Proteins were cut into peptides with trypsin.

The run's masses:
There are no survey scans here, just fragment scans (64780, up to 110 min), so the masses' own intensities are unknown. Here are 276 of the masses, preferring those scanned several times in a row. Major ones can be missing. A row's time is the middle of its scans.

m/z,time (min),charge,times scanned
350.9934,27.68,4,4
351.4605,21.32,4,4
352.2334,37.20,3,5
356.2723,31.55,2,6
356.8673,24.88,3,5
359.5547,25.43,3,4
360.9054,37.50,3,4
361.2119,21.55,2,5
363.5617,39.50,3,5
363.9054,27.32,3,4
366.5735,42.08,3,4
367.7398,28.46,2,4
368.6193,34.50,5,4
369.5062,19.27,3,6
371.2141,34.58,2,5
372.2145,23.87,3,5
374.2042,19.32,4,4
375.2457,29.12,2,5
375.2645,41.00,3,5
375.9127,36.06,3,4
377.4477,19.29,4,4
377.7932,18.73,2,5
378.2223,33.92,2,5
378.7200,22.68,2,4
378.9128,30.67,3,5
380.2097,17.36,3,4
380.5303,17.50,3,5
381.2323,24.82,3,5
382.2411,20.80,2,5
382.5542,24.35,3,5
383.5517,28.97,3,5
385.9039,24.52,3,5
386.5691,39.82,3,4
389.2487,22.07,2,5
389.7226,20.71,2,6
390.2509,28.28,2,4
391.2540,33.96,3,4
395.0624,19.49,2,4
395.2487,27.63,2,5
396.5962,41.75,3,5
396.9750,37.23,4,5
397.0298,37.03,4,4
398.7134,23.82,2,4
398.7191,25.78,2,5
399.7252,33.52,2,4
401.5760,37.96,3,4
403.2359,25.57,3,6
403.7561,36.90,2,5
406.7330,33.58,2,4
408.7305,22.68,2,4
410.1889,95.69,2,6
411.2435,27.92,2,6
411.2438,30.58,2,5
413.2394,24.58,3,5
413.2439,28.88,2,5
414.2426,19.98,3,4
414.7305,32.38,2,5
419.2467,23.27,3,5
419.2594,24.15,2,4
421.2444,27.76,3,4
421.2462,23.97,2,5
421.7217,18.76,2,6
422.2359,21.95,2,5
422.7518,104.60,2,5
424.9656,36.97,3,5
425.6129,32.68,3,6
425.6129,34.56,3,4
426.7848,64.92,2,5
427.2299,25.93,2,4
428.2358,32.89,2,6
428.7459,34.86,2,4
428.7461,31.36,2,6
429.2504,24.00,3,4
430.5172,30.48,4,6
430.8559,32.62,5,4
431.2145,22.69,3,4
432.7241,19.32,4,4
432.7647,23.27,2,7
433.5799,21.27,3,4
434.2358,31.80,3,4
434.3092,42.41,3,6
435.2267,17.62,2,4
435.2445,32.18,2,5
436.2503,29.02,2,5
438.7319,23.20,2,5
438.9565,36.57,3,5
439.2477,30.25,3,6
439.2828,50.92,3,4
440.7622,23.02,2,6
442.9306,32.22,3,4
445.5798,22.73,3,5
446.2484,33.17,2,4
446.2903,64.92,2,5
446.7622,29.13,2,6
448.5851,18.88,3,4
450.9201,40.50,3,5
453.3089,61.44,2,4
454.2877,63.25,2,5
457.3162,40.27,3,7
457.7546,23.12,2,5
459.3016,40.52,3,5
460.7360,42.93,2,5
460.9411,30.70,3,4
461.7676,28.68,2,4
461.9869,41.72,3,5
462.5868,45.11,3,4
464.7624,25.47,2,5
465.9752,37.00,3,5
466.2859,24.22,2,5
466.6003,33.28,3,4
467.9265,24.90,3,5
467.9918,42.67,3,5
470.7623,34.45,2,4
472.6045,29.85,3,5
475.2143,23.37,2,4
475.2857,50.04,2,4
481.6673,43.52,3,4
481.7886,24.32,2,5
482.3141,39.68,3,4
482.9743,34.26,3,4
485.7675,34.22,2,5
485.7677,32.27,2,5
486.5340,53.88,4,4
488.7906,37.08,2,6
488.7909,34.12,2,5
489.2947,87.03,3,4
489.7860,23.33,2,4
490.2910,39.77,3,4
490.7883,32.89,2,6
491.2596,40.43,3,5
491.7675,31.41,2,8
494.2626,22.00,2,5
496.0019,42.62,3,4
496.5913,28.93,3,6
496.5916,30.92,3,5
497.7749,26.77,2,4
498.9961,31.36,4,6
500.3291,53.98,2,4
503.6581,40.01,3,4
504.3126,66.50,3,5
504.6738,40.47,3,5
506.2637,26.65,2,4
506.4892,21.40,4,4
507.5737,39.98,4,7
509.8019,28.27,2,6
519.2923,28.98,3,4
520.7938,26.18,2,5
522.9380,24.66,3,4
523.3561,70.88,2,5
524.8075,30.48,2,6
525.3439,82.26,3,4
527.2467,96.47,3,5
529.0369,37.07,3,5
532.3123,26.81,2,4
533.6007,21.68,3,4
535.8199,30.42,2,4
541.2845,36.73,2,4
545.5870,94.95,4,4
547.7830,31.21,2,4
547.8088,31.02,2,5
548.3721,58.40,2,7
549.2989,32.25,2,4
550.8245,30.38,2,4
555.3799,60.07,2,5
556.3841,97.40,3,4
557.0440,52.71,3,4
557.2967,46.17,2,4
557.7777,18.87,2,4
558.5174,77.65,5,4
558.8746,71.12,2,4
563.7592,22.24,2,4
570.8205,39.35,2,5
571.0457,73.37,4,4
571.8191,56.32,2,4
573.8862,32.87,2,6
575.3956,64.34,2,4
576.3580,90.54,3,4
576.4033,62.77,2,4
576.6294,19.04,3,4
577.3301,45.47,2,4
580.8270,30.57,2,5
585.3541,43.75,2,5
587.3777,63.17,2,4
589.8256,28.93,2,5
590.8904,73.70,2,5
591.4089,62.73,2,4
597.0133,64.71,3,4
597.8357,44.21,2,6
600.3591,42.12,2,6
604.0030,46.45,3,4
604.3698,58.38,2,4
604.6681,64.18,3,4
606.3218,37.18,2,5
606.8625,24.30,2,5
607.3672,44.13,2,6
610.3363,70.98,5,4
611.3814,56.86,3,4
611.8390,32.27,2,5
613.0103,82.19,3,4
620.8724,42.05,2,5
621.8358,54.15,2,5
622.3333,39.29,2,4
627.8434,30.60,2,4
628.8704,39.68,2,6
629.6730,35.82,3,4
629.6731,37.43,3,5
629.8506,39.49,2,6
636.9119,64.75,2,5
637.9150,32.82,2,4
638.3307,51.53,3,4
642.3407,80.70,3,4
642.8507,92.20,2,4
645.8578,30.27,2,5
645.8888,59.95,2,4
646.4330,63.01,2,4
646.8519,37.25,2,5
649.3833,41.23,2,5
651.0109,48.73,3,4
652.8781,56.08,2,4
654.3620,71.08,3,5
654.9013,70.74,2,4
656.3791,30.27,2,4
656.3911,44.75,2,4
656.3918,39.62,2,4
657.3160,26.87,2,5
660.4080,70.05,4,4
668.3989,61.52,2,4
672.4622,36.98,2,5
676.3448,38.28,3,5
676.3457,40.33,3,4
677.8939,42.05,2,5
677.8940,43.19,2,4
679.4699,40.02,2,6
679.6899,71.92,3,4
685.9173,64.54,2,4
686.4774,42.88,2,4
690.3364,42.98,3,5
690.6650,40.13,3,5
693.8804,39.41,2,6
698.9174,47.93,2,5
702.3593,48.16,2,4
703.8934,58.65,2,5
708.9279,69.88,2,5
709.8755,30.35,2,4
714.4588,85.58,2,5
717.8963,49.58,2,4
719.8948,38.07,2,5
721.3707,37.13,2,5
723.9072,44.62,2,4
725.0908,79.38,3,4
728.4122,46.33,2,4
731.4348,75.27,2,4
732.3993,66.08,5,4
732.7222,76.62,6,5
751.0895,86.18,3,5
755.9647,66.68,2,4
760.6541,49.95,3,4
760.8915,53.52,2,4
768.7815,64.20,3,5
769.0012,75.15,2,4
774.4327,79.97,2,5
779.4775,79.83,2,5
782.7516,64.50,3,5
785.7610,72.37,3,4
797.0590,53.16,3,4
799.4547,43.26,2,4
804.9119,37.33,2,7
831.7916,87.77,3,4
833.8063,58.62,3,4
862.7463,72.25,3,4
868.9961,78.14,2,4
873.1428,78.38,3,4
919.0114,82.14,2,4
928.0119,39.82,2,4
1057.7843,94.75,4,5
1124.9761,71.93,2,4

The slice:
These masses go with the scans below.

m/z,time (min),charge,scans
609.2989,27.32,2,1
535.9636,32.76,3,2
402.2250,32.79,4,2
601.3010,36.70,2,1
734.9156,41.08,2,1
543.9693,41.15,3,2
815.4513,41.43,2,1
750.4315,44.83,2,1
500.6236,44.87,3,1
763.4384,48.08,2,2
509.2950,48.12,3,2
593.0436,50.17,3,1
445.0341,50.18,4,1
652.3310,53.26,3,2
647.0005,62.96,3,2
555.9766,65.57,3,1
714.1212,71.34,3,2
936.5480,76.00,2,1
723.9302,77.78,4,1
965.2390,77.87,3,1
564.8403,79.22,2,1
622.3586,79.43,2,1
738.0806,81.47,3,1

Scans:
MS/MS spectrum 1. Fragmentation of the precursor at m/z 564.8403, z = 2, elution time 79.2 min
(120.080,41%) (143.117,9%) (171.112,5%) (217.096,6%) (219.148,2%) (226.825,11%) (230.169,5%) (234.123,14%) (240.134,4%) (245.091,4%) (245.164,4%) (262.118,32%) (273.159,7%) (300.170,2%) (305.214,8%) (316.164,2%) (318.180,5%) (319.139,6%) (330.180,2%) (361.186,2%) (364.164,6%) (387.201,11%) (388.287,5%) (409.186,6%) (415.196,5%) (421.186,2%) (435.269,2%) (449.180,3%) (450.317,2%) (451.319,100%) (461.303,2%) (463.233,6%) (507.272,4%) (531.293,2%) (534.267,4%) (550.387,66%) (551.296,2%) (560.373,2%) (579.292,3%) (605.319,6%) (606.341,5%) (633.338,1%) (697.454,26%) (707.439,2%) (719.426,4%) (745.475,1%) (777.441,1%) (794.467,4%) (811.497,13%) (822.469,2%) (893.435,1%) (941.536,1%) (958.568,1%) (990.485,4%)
Matches:
1. GLFNFVK(tmtpro) | 98%
Labelled peaks: F immonium 120.080, a2 143.117, b2 171.112, int. FN-CO 234.123, int. FN 262.118, b3-H2O 300.170, cleaved tag 305.214, b3 318.180, int. NFV 361.186, int. FNF 409.186, b4-NH3 415.196, y1 451.319, y2 550.387, a5 551.296, b5 579.292, y3 697.454, y4-NH3 794.467, y4 811.497, y5-NH3 941.536, y5 958.568

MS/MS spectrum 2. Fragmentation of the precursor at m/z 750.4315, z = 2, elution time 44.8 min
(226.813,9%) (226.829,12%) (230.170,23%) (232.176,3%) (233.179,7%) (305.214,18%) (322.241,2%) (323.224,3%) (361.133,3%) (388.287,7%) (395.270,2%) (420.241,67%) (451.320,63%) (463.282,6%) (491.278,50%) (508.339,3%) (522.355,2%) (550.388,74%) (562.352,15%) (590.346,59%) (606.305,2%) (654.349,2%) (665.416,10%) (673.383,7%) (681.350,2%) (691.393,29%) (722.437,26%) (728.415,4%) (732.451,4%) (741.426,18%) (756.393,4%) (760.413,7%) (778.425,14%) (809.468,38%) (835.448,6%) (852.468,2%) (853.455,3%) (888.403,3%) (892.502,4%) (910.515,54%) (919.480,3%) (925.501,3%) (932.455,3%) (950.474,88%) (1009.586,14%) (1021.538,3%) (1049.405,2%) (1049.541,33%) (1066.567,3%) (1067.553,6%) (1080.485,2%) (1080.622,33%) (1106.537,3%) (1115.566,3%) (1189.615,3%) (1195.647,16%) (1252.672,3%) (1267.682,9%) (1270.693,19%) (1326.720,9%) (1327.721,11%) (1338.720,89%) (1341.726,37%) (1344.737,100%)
Matches:
1. (tmtpro)-DAVTSGDVK(tmtpro) | 99%
Labelled peaks: cleaved tag 305.214, int. TSGD 361.133, b1 420.241, y1 451.320, a2 463.282, b2 491.278, y2 550.388, a3 562.352, b3 590.346, y3 665.416, b4-H2O 673.383, b4 691.393, y4 722.437, precursor-H2O++ 741.426, b5-H2O 760.413, b5 778.425, y5 809.468, b6 835.448, y6-H2O 892.502, y6 910.515, b7-H2O 932.455, b7 950.474, y7 1009.586, b8 1049.541, y8 1080.622

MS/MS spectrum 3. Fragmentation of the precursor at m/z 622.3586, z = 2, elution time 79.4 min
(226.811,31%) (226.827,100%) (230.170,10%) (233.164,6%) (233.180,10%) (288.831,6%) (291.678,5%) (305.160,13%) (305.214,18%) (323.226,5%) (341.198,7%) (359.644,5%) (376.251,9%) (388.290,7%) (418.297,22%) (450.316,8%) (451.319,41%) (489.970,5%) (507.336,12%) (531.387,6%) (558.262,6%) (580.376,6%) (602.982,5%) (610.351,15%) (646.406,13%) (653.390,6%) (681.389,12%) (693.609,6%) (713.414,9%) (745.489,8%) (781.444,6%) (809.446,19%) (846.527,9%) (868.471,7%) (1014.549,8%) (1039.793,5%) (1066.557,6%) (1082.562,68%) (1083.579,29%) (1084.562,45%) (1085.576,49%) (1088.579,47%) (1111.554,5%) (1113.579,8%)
Matches:
1. (tmtpro)-ASFAQLFR | 85%
Labelled peaks: y2-NH3 305.160, cleaved tag 305.214, b1 376.251, b3 610.351, a4 653.390, b4 681.389, b5 809.446, y7 868.471

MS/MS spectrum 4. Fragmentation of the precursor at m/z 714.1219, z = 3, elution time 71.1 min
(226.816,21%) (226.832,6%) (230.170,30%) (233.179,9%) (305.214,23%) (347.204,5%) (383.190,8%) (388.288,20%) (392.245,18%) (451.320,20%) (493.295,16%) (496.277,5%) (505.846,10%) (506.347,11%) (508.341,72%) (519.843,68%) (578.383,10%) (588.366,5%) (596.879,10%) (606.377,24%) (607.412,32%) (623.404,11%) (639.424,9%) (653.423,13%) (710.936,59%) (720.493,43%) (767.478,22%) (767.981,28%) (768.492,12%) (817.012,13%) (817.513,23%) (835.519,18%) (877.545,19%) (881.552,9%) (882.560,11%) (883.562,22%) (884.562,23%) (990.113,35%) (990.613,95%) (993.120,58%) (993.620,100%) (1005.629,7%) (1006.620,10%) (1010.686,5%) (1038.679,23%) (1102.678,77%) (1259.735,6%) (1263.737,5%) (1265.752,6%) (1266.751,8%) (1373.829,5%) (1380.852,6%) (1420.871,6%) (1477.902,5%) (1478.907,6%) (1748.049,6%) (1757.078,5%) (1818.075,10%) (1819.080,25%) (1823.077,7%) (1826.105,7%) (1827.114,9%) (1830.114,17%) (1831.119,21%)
Matches:
1. (tmtpro)-STLK(tmtpro)PGLDLVGK(tmtpro) | 99%
Labelled peaks: cleaved tag 305.214, int. PGLD 383.190, b1 392.245, y1 451.320, b2 493.295, int. PGLDL 496.277, y2 508.341, b4++ 519.843, a3 578.383, b3-H2O 588.366, b6++ 596.879, b3 606.377, y3 607.412, b7++ 653.423, b8++ 710.936, y4 720.493, b9++ 767.478, b9++ 13C 767.981, b10++ 817.012, y5-H2O 817.513, y5 835.519, y7 1005.629, a4 1010.686, b4 1038.679, y8 1102.678, b8 1420.871

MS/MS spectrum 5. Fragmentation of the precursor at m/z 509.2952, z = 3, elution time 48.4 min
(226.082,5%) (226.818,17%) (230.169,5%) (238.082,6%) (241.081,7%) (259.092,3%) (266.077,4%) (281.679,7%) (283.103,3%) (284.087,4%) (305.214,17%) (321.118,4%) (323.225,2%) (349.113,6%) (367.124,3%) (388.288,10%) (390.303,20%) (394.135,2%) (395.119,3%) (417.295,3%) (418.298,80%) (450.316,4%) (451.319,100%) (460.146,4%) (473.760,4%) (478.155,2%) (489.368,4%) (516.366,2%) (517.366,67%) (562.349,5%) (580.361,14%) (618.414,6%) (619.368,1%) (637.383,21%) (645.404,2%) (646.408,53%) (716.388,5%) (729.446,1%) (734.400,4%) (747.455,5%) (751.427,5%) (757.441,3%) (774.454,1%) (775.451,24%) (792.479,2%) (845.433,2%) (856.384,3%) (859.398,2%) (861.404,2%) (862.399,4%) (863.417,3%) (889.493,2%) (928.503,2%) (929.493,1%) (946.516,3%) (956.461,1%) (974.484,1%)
Matches:
1. (tmtpro)-IVEENGEK(tmtpro) | 99%
Labelled peaks: int. EE-H2O 241.081, int. EE 259.092, y2-H2O++ 281.679, cleaved tag 305.214, a1 390.303, b1 418.298, y1 451.319, a2 489.368, b2 517.366, y2-H2O 562.349, y2 580.361, a3 618.414, y3-H2O 619.368, y3 637.383, b3 646.408, y4-NH3 734.400, a4 747.455, y4 751.427, b4-H2O 757.441, b4 775.451, b5 889.493, b6-H2O 928.503, b6-NH3 929.493, b6 946.516

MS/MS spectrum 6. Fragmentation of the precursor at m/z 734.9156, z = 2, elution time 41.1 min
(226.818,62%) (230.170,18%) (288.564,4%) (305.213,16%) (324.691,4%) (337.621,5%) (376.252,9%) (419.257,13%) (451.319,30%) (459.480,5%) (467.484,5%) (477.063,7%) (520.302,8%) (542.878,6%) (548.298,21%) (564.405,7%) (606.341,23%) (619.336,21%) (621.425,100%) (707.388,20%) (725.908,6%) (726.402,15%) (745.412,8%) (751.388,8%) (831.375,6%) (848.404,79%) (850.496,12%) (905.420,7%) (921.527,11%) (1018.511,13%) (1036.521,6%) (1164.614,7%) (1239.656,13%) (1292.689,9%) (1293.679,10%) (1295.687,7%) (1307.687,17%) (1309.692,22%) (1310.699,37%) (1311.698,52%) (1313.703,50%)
Matches:
1. (tmtpro)-NEANN(deam)GLK(tmtpro) | 99%
Labelled peaks: cleaved tag 305.213, b1 419.257, y1 451.319, a2 520.302, b2 548.298, y2 564.405, b3 619.336, y3 621.425, precursor-H2O++ 725.908, precursor-NH3++ 726.402, b5-NH3 831.375, b5 848.404, y5 850.496, b6 905.420, y6 921.527, b7 1018.511

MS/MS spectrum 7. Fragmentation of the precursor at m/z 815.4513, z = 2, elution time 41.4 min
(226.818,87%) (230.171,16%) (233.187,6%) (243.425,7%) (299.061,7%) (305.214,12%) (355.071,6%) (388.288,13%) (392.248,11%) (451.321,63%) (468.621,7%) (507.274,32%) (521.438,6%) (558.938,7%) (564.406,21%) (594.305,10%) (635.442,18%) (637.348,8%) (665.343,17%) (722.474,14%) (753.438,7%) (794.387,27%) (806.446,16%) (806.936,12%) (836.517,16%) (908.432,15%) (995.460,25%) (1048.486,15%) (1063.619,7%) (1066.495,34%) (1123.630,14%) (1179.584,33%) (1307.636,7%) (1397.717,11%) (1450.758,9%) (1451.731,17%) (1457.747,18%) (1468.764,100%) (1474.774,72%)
Matches:
1. (tmtpro)-SDSAENSAIK(tmtpro) | 99%
Labelled peaks: cleaved tag 305.214, b1 392.248, y1 451.321, b2 507.274, y2 564.406, b3 594.305, y3 635.442, a4 637.348, b4 665.343, y4 722.474, b5 794.387, precursor-H2O++ 806.446, precursor-NH3++ 806.936, y5 836.517, b6 908.432, b7 995.460, b8-H2O 1048.486, b8 1066.495, y8 1123.630, b9 1179.584

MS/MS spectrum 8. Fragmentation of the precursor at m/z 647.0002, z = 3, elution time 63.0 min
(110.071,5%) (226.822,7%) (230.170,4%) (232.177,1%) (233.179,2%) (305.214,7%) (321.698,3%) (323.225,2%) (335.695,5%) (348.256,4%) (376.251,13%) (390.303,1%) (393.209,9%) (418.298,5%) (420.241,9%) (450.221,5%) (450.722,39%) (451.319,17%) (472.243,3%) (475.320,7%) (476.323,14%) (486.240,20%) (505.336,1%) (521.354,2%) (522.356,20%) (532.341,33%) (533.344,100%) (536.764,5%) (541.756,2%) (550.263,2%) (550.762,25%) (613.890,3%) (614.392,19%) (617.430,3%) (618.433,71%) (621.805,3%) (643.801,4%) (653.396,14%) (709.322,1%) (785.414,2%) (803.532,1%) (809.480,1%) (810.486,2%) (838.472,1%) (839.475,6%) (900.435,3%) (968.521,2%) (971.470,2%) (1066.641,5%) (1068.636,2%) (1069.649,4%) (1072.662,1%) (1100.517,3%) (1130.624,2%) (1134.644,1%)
Matches:
1. (tmtpro)-DLHDDAEWMAK(tmtpro) | 99%
Labelled peaks: H immonium 110.071, cleaved tag 305.214, b3++ 335.695, b4++ 393.209, b1 420.241, b5++ 450.722, y1 451.319, b6++ 486.240, y2 522.356, b7-H2O++ 541.756, b7++ 550.762, b8++ 643.801, y3 653.396, b9++ 709.322, b4 785.414, y4 839.475, b5 900.435, y5 968.521, b6 971.470, b7 1100.517

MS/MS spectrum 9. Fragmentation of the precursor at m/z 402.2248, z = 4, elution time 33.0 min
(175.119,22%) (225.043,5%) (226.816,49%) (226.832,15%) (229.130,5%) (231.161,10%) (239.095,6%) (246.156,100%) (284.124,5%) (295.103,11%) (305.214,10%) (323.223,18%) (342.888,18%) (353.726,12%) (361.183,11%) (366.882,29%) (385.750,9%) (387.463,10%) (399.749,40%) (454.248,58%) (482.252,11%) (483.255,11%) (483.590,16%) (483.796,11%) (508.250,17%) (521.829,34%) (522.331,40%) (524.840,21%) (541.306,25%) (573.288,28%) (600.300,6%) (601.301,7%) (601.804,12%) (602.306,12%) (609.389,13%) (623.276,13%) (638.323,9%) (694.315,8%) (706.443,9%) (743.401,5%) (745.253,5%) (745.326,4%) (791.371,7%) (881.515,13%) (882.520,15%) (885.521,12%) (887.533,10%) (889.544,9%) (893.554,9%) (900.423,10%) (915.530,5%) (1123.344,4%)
Matches:
1. (tmtpro)-RPTRPADFDAR | 99%
Labelled peaks: y1 175.119, y2-NH3 229.130, b1++ 231.161, y2 246.156, int. PAD 284.124, cleaved tag 305.214, y3 361.183, b7+++ 366.882, b4-NH3++ 399.749, b9+++ 454.248, b6-NH3++ 483.796, y4 508.250, b7-NH3++ 541.306, y10++ 573.288, y5 623.276, int. PTRPAD 638.323, y6 694.315, y7 791.371

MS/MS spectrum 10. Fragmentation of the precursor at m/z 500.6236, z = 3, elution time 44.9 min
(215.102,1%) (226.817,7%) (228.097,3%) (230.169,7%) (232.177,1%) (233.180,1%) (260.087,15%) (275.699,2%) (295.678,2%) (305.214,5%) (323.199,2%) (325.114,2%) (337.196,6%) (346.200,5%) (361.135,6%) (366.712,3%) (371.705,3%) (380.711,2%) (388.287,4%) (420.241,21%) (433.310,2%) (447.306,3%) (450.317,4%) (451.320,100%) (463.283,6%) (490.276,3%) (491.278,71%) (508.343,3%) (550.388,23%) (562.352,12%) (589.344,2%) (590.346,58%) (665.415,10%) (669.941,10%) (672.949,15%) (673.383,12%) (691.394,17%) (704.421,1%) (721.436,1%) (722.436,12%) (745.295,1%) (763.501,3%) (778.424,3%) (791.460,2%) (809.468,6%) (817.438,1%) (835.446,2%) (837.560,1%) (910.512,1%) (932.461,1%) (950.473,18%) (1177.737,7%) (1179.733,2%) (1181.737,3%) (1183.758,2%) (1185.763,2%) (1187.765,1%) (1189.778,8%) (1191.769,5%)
The same neutral mass as scan 2, in a different charge state and at about the same time. Recurring here: scan 2's b6, b7, y1, y2, y3, y4, y5 and y6.
Matches:
1. (tmtpro)-DAVTSGDVK(tmtpro) | 99%
Labelled peaks: int. DV 215.102, int. SGD 260.087, y2++ 275.699, cleaved tag 305.214, int. TSGD 361.135, b1 420.241, y1-H2O 433.310, y1 451.320, a2 463.283, b2 491.278, y2 550.388, a3 562.352, b3 590.346, y3 665.415, b4-H2O 673.383, b4 691.394, y4-H2O 704.421, y4 722.436, b5 778.424, y5-H2O 791.460, y5 809.468, b6-H2O 817.438, b6 835.446, y6 910.512, b7-H2O 932.461, b7 950.473

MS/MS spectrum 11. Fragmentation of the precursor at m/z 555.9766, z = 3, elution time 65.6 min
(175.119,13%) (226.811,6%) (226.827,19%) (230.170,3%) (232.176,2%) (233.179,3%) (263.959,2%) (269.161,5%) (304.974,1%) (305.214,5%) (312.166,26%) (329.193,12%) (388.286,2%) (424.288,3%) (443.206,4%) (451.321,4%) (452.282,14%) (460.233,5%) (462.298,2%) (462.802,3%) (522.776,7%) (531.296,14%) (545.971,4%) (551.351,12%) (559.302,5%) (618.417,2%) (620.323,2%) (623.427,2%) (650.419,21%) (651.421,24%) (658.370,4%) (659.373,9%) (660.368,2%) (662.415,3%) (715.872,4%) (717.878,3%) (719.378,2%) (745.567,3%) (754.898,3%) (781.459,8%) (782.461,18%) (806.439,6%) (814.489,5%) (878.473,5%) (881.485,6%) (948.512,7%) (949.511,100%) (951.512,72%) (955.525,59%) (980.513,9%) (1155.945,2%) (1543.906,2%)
Matches: no reliable match
Some peaks fit a peptide that may have been co-isolated: (tmtpro)-FVVMPGR (2+, m/z 555.33): y1 175.119, y3 329.193, y4 460.233, b2 551.351, y5 559.302, b3 650.419, y6 658.370, b4 781.459

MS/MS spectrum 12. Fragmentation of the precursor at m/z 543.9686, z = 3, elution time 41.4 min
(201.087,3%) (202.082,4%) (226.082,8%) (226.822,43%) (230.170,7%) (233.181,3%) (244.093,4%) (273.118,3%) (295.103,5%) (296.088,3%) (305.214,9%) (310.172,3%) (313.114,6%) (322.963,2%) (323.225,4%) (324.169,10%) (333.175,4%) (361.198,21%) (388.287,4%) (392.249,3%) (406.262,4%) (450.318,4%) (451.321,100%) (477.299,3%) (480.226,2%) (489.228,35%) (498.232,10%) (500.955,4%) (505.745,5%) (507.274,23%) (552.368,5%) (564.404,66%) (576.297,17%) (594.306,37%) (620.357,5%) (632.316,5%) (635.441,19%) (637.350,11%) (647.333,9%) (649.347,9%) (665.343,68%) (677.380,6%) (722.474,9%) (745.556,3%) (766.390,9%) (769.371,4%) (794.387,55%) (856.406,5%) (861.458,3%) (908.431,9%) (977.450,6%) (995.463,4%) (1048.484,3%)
The same neutral mass as scan 7, in a different charge state and at about the same time. The peaks in common include scan 7's b4, b5, b6, b7, y1, y2, y3 and y4.
Matches:
1. (tmtpro)-SDSAENSAIK(tmtpro) | 99%
Labelled peaks: int. AE 201.087, int. NS 202.082, int. EN-H2O 226.082, int. EN 244.093, int. NSA 273.118, cleaved tag 305.214, b1 392.249, y1 451.321, b2 507.274, y2 564.404, b3-H2O 576.297, b3 594.306, y3 635.441, a4 637.350, b4-H2O 647.333, b4 665.343, y4 722.474, a5 766.390, b5 794.387, b6 908.431, b7-H2O 977.450, b7 995.463, b8-H2O 1048.484

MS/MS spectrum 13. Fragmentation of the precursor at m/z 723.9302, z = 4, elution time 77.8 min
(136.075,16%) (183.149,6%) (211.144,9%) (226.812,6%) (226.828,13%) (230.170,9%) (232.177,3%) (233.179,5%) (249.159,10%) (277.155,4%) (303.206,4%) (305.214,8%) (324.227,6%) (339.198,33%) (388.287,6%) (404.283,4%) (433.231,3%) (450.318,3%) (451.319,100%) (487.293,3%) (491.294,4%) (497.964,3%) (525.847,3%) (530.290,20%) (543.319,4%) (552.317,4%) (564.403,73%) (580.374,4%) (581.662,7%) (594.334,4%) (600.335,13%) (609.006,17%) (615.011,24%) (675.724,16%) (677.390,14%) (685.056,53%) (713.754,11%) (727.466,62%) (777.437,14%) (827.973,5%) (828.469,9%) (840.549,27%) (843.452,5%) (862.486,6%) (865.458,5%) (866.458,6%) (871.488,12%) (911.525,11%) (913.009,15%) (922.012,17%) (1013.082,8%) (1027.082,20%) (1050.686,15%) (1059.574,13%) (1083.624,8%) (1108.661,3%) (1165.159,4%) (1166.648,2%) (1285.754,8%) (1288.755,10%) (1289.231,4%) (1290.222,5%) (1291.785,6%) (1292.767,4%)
Matches:
1. (tmtpro)-TRDPAVDK(tmtpro)YSTPLLYLK(tmtpro) | 99%
Labelled peaks: Y immonium 136.075, int. PL-CO 183.149, int. PL 211.144, int. LY-CO 249.159, int. LY 277.155, cleaved tag 305.214, int. PLL 324.227, b3++ 339.198, y1 451.319, int. PLLY 487.293, b8+++ 497.964, y6++ 525.847, b7++ 530.290, b9+++ 552.317, y2 564.403, b11+++ 615.011, b3 677.390, b13+++ 685.056, y3 727.466, b9++ 827.973, b9++ 13C 828.469, y4 840.549, b10-H2O++ 862.486, b10++ 871.488, b11-H2O++ 913.009, b11++ 922.012, b13++ 1027.082, y6 1050.686, b7 1059.574, b14++ 1083.624, y14++ 1108.661, b15++ 1165.159

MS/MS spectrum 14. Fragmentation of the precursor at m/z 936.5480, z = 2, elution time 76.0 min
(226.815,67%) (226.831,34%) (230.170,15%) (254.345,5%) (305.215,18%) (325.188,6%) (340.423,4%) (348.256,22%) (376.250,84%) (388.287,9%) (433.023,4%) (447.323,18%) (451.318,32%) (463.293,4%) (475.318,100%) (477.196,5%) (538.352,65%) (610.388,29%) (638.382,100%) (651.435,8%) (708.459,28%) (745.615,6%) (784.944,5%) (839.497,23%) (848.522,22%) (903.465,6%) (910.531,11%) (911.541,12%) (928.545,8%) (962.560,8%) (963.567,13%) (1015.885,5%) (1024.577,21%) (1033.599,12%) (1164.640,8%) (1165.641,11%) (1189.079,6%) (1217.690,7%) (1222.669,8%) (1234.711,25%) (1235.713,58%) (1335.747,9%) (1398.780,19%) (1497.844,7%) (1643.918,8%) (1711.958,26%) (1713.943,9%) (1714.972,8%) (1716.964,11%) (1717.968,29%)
Matches:
1. (tmtpro)-AVYPINAMGISK(tmtpro) | 99%
Labelled peaks: cleaved tag 305.215, int. PIN 325.188, a1 348.256, b1 376.250, a2 447.323, y1 451.318, b2 475.318, y2 538.352, a3 610.388, b3 638.382, y3 651.435, y4 708.459, y5 839.497, b5 848.522, y6 910.531, y6 13C 911.541, b6 962.560, y7 1024.577, b7 1033.599, b8 1164.640, b8 13C 1165.641, y9-NH3 1217.690, y9 1234.711

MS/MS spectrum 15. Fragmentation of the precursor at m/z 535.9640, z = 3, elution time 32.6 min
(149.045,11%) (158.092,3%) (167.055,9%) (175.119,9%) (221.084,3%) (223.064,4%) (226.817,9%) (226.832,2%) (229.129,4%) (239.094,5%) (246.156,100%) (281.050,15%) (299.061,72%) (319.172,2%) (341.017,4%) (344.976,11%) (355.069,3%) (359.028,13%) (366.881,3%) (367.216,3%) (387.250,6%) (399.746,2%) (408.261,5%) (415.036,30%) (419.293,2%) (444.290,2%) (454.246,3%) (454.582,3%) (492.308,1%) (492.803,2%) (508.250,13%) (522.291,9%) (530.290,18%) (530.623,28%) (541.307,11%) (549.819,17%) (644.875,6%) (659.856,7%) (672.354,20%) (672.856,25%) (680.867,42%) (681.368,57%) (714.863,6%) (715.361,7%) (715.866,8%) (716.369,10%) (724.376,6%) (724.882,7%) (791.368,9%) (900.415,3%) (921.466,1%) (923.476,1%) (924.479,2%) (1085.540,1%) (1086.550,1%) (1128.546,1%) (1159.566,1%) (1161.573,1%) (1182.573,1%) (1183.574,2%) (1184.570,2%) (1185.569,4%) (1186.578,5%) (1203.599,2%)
Same neutral mass as scan 9, in a different charge state and at about the same time. Shared peaks include that scan's y1, y2, y4 and y7.
Matches:
1. (tmtpro)-RPTRPADFDAR | 98%
Labelled peaks: y1-NH3 158.092, y1 175.119, y2-NH3 229.129, y2 246.156, b4-NH3++ 399.746, b4++ 408.261, b6++ 492.308, y4 508.250, precursor-NH3+++ 530.290, precursor-NH3+++ 13C 530.623, b7-NH3++ 541.307, b7++ 549.819, b9-NH3++ 672.354, b9-NH3++ 13C 672.856, b9++ 680.867, b9++ 13C 681.368, y7 791.368, y10-NH3 1128.546

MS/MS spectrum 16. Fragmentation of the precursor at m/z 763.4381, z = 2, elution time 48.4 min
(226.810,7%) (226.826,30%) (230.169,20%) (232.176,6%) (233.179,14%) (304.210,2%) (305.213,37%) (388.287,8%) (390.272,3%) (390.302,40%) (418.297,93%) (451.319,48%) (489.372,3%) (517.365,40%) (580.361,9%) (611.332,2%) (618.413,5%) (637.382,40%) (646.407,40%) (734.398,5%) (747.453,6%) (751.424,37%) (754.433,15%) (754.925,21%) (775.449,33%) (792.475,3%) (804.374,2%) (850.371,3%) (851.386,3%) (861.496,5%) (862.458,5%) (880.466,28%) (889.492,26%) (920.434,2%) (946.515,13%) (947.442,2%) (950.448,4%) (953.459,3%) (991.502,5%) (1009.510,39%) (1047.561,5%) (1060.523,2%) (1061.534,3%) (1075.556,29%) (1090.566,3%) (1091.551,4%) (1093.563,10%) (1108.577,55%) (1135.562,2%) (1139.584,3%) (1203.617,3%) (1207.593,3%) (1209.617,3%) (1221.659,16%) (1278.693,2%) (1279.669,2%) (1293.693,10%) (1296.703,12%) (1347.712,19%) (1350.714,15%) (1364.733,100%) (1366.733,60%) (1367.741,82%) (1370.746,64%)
Same neutral mass as scan 5, at another charge and at about the same time. Recurring here: scan 5's b3, b4, b5, b6, y1, y2, y3 and y4.
Matches:
1. (tmtpro)-IVEENGEK(tmtpro) | 99%
Labelled peaks: cleaved tag 305.213, a1 390.302, b1 418.297, y1 451.319, a2 489.372, b2 517.365, y2 580.361, a3 618.413, y3 637.382, b3 646.407, y4-NH3 734.398, a4 747.453, y4 751.424, precursor-H2O++ 754.433, precursor-NH3++ 754.925, b4 775.449, a5 861.496, y5-H2O 862.458, y5 880.466, b5 889.492, b6 946.515, y6-H2O 991.502, y6 1009.510, a7 1047.561, b7 1075.556, y7-H2O 1090.566, y7-NH3 1091.551, y7 1108.577

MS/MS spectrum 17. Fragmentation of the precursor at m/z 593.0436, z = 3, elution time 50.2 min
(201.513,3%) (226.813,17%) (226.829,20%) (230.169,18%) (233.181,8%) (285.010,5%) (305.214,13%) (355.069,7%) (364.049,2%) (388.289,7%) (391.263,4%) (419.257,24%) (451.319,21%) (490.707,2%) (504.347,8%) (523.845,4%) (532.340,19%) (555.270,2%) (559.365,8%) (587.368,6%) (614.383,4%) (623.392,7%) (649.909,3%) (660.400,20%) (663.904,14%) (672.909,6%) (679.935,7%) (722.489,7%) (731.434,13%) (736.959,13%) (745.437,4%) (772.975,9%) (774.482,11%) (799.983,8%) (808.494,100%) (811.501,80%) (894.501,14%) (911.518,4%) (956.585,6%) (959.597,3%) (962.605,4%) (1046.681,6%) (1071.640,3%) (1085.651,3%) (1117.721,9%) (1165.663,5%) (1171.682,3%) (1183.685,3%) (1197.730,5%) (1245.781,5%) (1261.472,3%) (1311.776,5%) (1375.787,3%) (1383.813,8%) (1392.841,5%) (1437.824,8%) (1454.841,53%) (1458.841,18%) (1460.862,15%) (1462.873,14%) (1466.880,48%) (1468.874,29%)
Matches:
1. (tmtpro)-NIQAYK(tmtpro)K(tmtpro) | 99%
Labelled peaks: cleaved tag 305.214, a1 391.263, b1 419.257, y1 451.319, a2 504.347, y3++ 523.845, b2 532.340, y4++ 559.365, precursor-NH3+++ 587.368, y5++ 623.392, b3 660.400, b6++ 663.904, y6++ 679.935, b4 731.434, b5 894.501, y3 1046.681, y4 1117.721, y5 1245.781

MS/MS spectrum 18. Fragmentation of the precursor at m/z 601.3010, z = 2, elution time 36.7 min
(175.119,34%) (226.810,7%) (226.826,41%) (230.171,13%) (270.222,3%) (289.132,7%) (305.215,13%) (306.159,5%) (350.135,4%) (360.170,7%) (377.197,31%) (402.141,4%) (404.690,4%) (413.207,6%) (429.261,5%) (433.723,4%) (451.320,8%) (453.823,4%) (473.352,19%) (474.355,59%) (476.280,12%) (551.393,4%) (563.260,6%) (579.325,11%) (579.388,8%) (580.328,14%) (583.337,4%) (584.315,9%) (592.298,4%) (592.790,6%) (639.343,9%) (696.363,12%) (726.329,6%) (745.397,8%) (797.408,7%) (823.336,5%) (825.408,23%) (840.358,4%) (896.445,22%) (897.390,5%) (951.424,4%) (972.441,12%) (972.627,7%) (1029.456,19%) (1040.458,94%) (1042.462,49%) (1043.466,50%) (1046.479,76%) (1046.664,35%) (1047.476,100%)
Matches:
1. (tmtpro)-GNYGEAMR | 99%
Labelled peaks: y1 175.119, y2-NH3 289.132, cleaved tag 305.215, y2 306.159, int. YGE 350.135, y3-NH3 360.170, y3 377.197, b2 476.280, y5 563.260, precursor-H2O++ 592.298, precursor-NH3++ 592.790, b3 639.343, b4 696.363, y6 726.329, a5 797.408, y7-NH3 823.336, b5 825.408, b6 896.445

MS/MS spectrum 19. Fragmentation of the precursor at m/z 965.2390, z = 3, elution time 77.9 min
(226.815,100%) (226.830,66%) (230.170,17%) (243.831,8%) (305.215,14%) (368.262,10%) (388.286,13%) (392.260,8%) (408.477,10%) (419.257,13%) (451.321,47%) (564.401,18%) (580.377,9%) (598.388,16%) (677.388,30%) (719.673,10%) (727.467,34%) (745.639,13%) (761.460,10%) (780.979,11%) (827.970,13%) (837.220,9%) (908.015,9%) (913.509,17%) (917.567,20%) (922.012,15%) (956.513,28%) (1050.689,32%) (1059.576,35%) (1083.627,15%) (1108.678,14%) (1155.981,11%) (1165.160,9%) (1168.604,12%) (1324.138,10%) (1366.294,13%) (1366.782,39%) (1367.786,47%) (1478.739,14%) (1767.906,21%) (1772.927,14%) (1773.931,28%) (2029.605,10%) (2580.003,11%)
Matches:
1. (tmtpro)-TRDPAVDK(tmtpro)YSTPLLYLK(tmtpro) selected as M+1 | 90%
Labelled peaks: cleaved tag 305.215, y1 451.321, y2 564.401, b3 677.388, y3 727.467, b9++ 827.970, b11-NH3++ 913.509, y10++ 917.567, b11++ 922.012, y6 1050.689, b7 1059.576, b14++ 1083.627, y14++ 1108.678, b15++ 1165.160

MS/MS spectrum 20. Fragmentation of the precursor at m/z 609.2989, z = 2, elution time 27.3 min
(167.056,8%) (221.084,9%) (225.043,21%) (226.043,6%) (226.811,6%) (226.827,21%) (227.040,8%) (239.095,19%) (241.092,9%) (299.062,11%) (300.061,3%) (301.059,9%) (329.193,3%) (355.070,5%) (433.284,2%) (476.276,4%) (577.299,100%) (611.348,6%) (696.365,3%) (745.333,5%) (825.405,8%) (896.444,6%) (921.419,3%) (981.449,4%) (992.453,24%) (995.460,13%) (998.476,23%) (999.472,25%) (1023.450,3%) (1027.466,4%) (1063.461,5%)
Compared with scan 18, the neutral mass is about 16.00 Da heavier. Shared peaks include that scan's b2, b4, b5 and b6.
Matches:
1. (tmtpro)-GNYGEAM(ox)R | 90%
Labelled peaks: y3-CH4SO 329.193, b2 476.276, precursor-CH4SO++ 577.299, a3 611.348, b4 696.365, b5 825.405, b6 896.444

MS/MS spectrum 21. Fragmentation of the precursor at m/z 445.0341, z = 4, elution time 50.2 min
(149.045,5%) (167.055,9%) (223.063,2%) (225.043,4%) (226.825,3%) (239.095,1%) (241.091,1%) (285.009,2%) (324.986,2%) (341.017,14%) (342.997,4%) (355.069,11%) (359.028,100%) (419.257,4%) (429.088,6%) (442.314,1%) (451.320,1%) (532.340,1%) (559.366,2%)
The same neutral mass as scan 17, at another charge and at about the same time. The peaks in common include scan 17's b1, b2, y1 and y4++.
Matches:
1. (tmtpro)-NIQAYK(tmtpro)K(tmtpro) | 90%
Labelled peaks: b1 419.257, y2++ 442.314, y1 451.320, b2 532.340, y4++ 559.366

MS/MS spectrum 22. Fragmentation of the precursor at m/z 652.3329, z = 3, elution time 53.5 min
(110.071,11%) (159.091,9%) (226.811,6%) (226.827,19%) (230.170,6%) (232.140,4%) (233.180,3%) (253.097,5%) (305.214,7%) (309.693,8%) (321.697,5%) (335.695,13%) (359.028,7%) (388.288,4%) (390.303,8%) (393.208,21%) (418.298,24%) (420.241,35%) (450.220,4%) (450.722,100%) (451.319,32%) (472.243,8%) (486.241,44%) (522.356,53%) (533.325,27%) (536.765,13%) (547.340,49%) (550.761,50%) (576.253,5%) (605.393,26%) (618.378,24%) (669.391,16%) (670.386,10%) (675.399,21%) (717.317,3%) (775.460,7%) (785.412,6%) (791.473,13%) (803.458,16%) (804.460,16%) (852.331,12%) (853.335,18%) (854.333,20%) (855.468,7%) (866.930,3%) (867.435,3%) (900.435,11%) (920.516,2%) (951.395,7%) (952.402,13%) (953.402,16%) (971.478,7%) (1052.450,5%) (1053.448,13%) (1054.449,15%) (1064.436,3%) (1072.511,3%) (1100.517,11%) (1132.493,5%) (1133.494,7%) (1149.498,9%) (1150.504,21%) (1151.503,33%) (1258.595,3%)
Relative to scan 8, this peptide measures about 16.00 Da heavier. The peaks in common include that scan's b5, b5++, b6, b6++, b7, b7++, y1 and y2. Shifted by that mass, divided by the ion's charge: that scan's b9++ to 717.317, y3 to 669.391, y4 to 855.468.
Matches:
1. (tmtpro)-DLHDDAEWM(ox)AK(tmtpro) | 99%
Labelled peaks: H immonium 110.071, W immonium 159.091, cleaved tag 305.214, b3++ 335.695, b4++ 393.208, b1 420.241, b5++ 450.722, y1 451.319, b6++ 486.241, y2 522.356, b2 533.325, b7++ 550.761, y3-CH4SO 605.393, y3 669.391, b3 670.386, b9++ 717.317, b4 785.412, y4-CH4SO 791.473, y4 855.468, b5 900.435, y5-CH4SO 920.516, b6 971.478, b7 1100.517

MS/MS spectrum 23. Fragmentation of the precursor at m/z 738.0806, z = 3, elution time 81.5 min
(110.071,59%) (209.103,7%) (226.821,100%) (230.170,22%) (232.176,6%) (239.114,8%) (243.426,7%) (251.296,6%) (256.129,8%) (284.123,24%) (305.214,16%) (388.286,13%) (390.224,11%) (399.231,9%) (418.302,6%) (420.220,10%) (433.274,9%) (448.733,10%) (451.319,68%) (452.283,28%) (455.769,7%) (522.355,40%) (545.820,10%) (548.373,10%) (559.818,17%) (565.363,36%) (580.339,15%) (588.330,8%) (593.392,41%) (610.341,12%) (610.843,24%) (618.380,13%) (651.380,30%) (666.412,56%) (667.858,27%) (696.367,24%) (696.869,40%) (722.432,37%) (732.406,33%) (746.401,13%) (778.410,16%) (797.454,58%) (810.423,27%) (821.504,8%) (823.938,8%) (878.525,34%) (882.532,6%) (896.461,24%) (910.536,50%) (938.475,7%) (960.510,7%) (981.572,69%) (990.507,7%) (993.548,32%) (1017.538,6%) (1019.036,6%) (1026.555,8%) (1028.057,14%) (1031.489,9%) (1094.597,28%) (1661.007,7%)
Matches:
1. (tmtpro)-FITMLAHTDGVEAAK(tmtpro) | 99%
Labelled peaks: H immonium 110.071, int. AH 209.103, int. HT 239.114, cleaved tag 305.214, y1 451.319, b1 452.283, y2 522.355, b7++ 559.818, b2 565.363, y3 593.392, b8++ 610.341, b3 666.412, b9++ 667.858, b10++ 696.367, b10++ 13C 696.869, y4 722.432, precursor-NH3+++ 732.406, b4 797.454, b12++ 810.423, y5 821.504, y6 878.525, b5 910.536, b6 981.572, y7 993.548, y8 1094.597

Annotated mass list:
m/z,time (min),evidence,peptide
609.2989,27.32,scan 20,(tmtpro)-GNYGEAM(ox)R
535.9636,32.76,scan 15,(tmtpro)-RPTRPADFDAR
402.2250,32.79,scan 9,(tmtpro)-RPTRPADFDAR
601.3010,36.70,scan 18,(tmtpro)-GNYGEAMR
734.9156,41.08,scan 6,(tmtpro)-NEANN(deam)GLK(tmtpro)
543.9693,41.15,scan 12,(tmtpro)-SDSAENSAIK(tmtpro)
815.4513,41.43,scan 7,(tmtpro)-SDSAENSAIK(tmtpro)
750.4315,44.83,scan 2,(tmtpro)-DAVTSGDVK(tmtpro)
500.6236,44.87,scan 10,(tmtpro)-DAVTSGDVK(tmtpro)
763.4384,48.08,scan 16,(tmtpro)-IVEENGEK(tmtpro)
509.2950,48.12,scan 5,(tmtpro)-IVEENGEK(tmtpro)
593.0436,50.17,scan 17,(tmtpro)-NIQAYK(tmtpro)K(tmtpro)
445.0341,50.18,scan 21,(tmtpro)-NIQAYK(tmtpro)K(tmtpro)
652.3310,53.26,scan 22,(tmtpro)-DLHDDAEWM(ox)AK(tmtpro)
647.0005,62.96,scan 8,(tmtpro)-DLHDDAEWMAK(tmtpro)
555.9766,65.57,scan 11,no label
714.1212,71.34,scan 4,(tmtpro)-STLK(tmtpro)PGLDLVGK(tmtpro)
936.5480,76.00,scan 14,(tmtpro)-AVYPINAMGISK(tmtpro)
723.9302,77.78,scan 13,(tmtpro)-TRDPAVDK(tmtpro)YSTPLLYLK(tmtpro)
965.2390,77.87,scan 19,(tmtpro)-TRDPAVDK(tmtpro)YSTPLLYLK(tmtpro) selected as M+1
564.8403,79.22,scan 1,GLFNFVK(tmtpro)
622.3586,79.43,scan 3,(tmtpro)-ASFAQLFR
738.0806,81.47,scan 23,(tmtpro)-FITMLAHTDGVEAAK(tmtpro)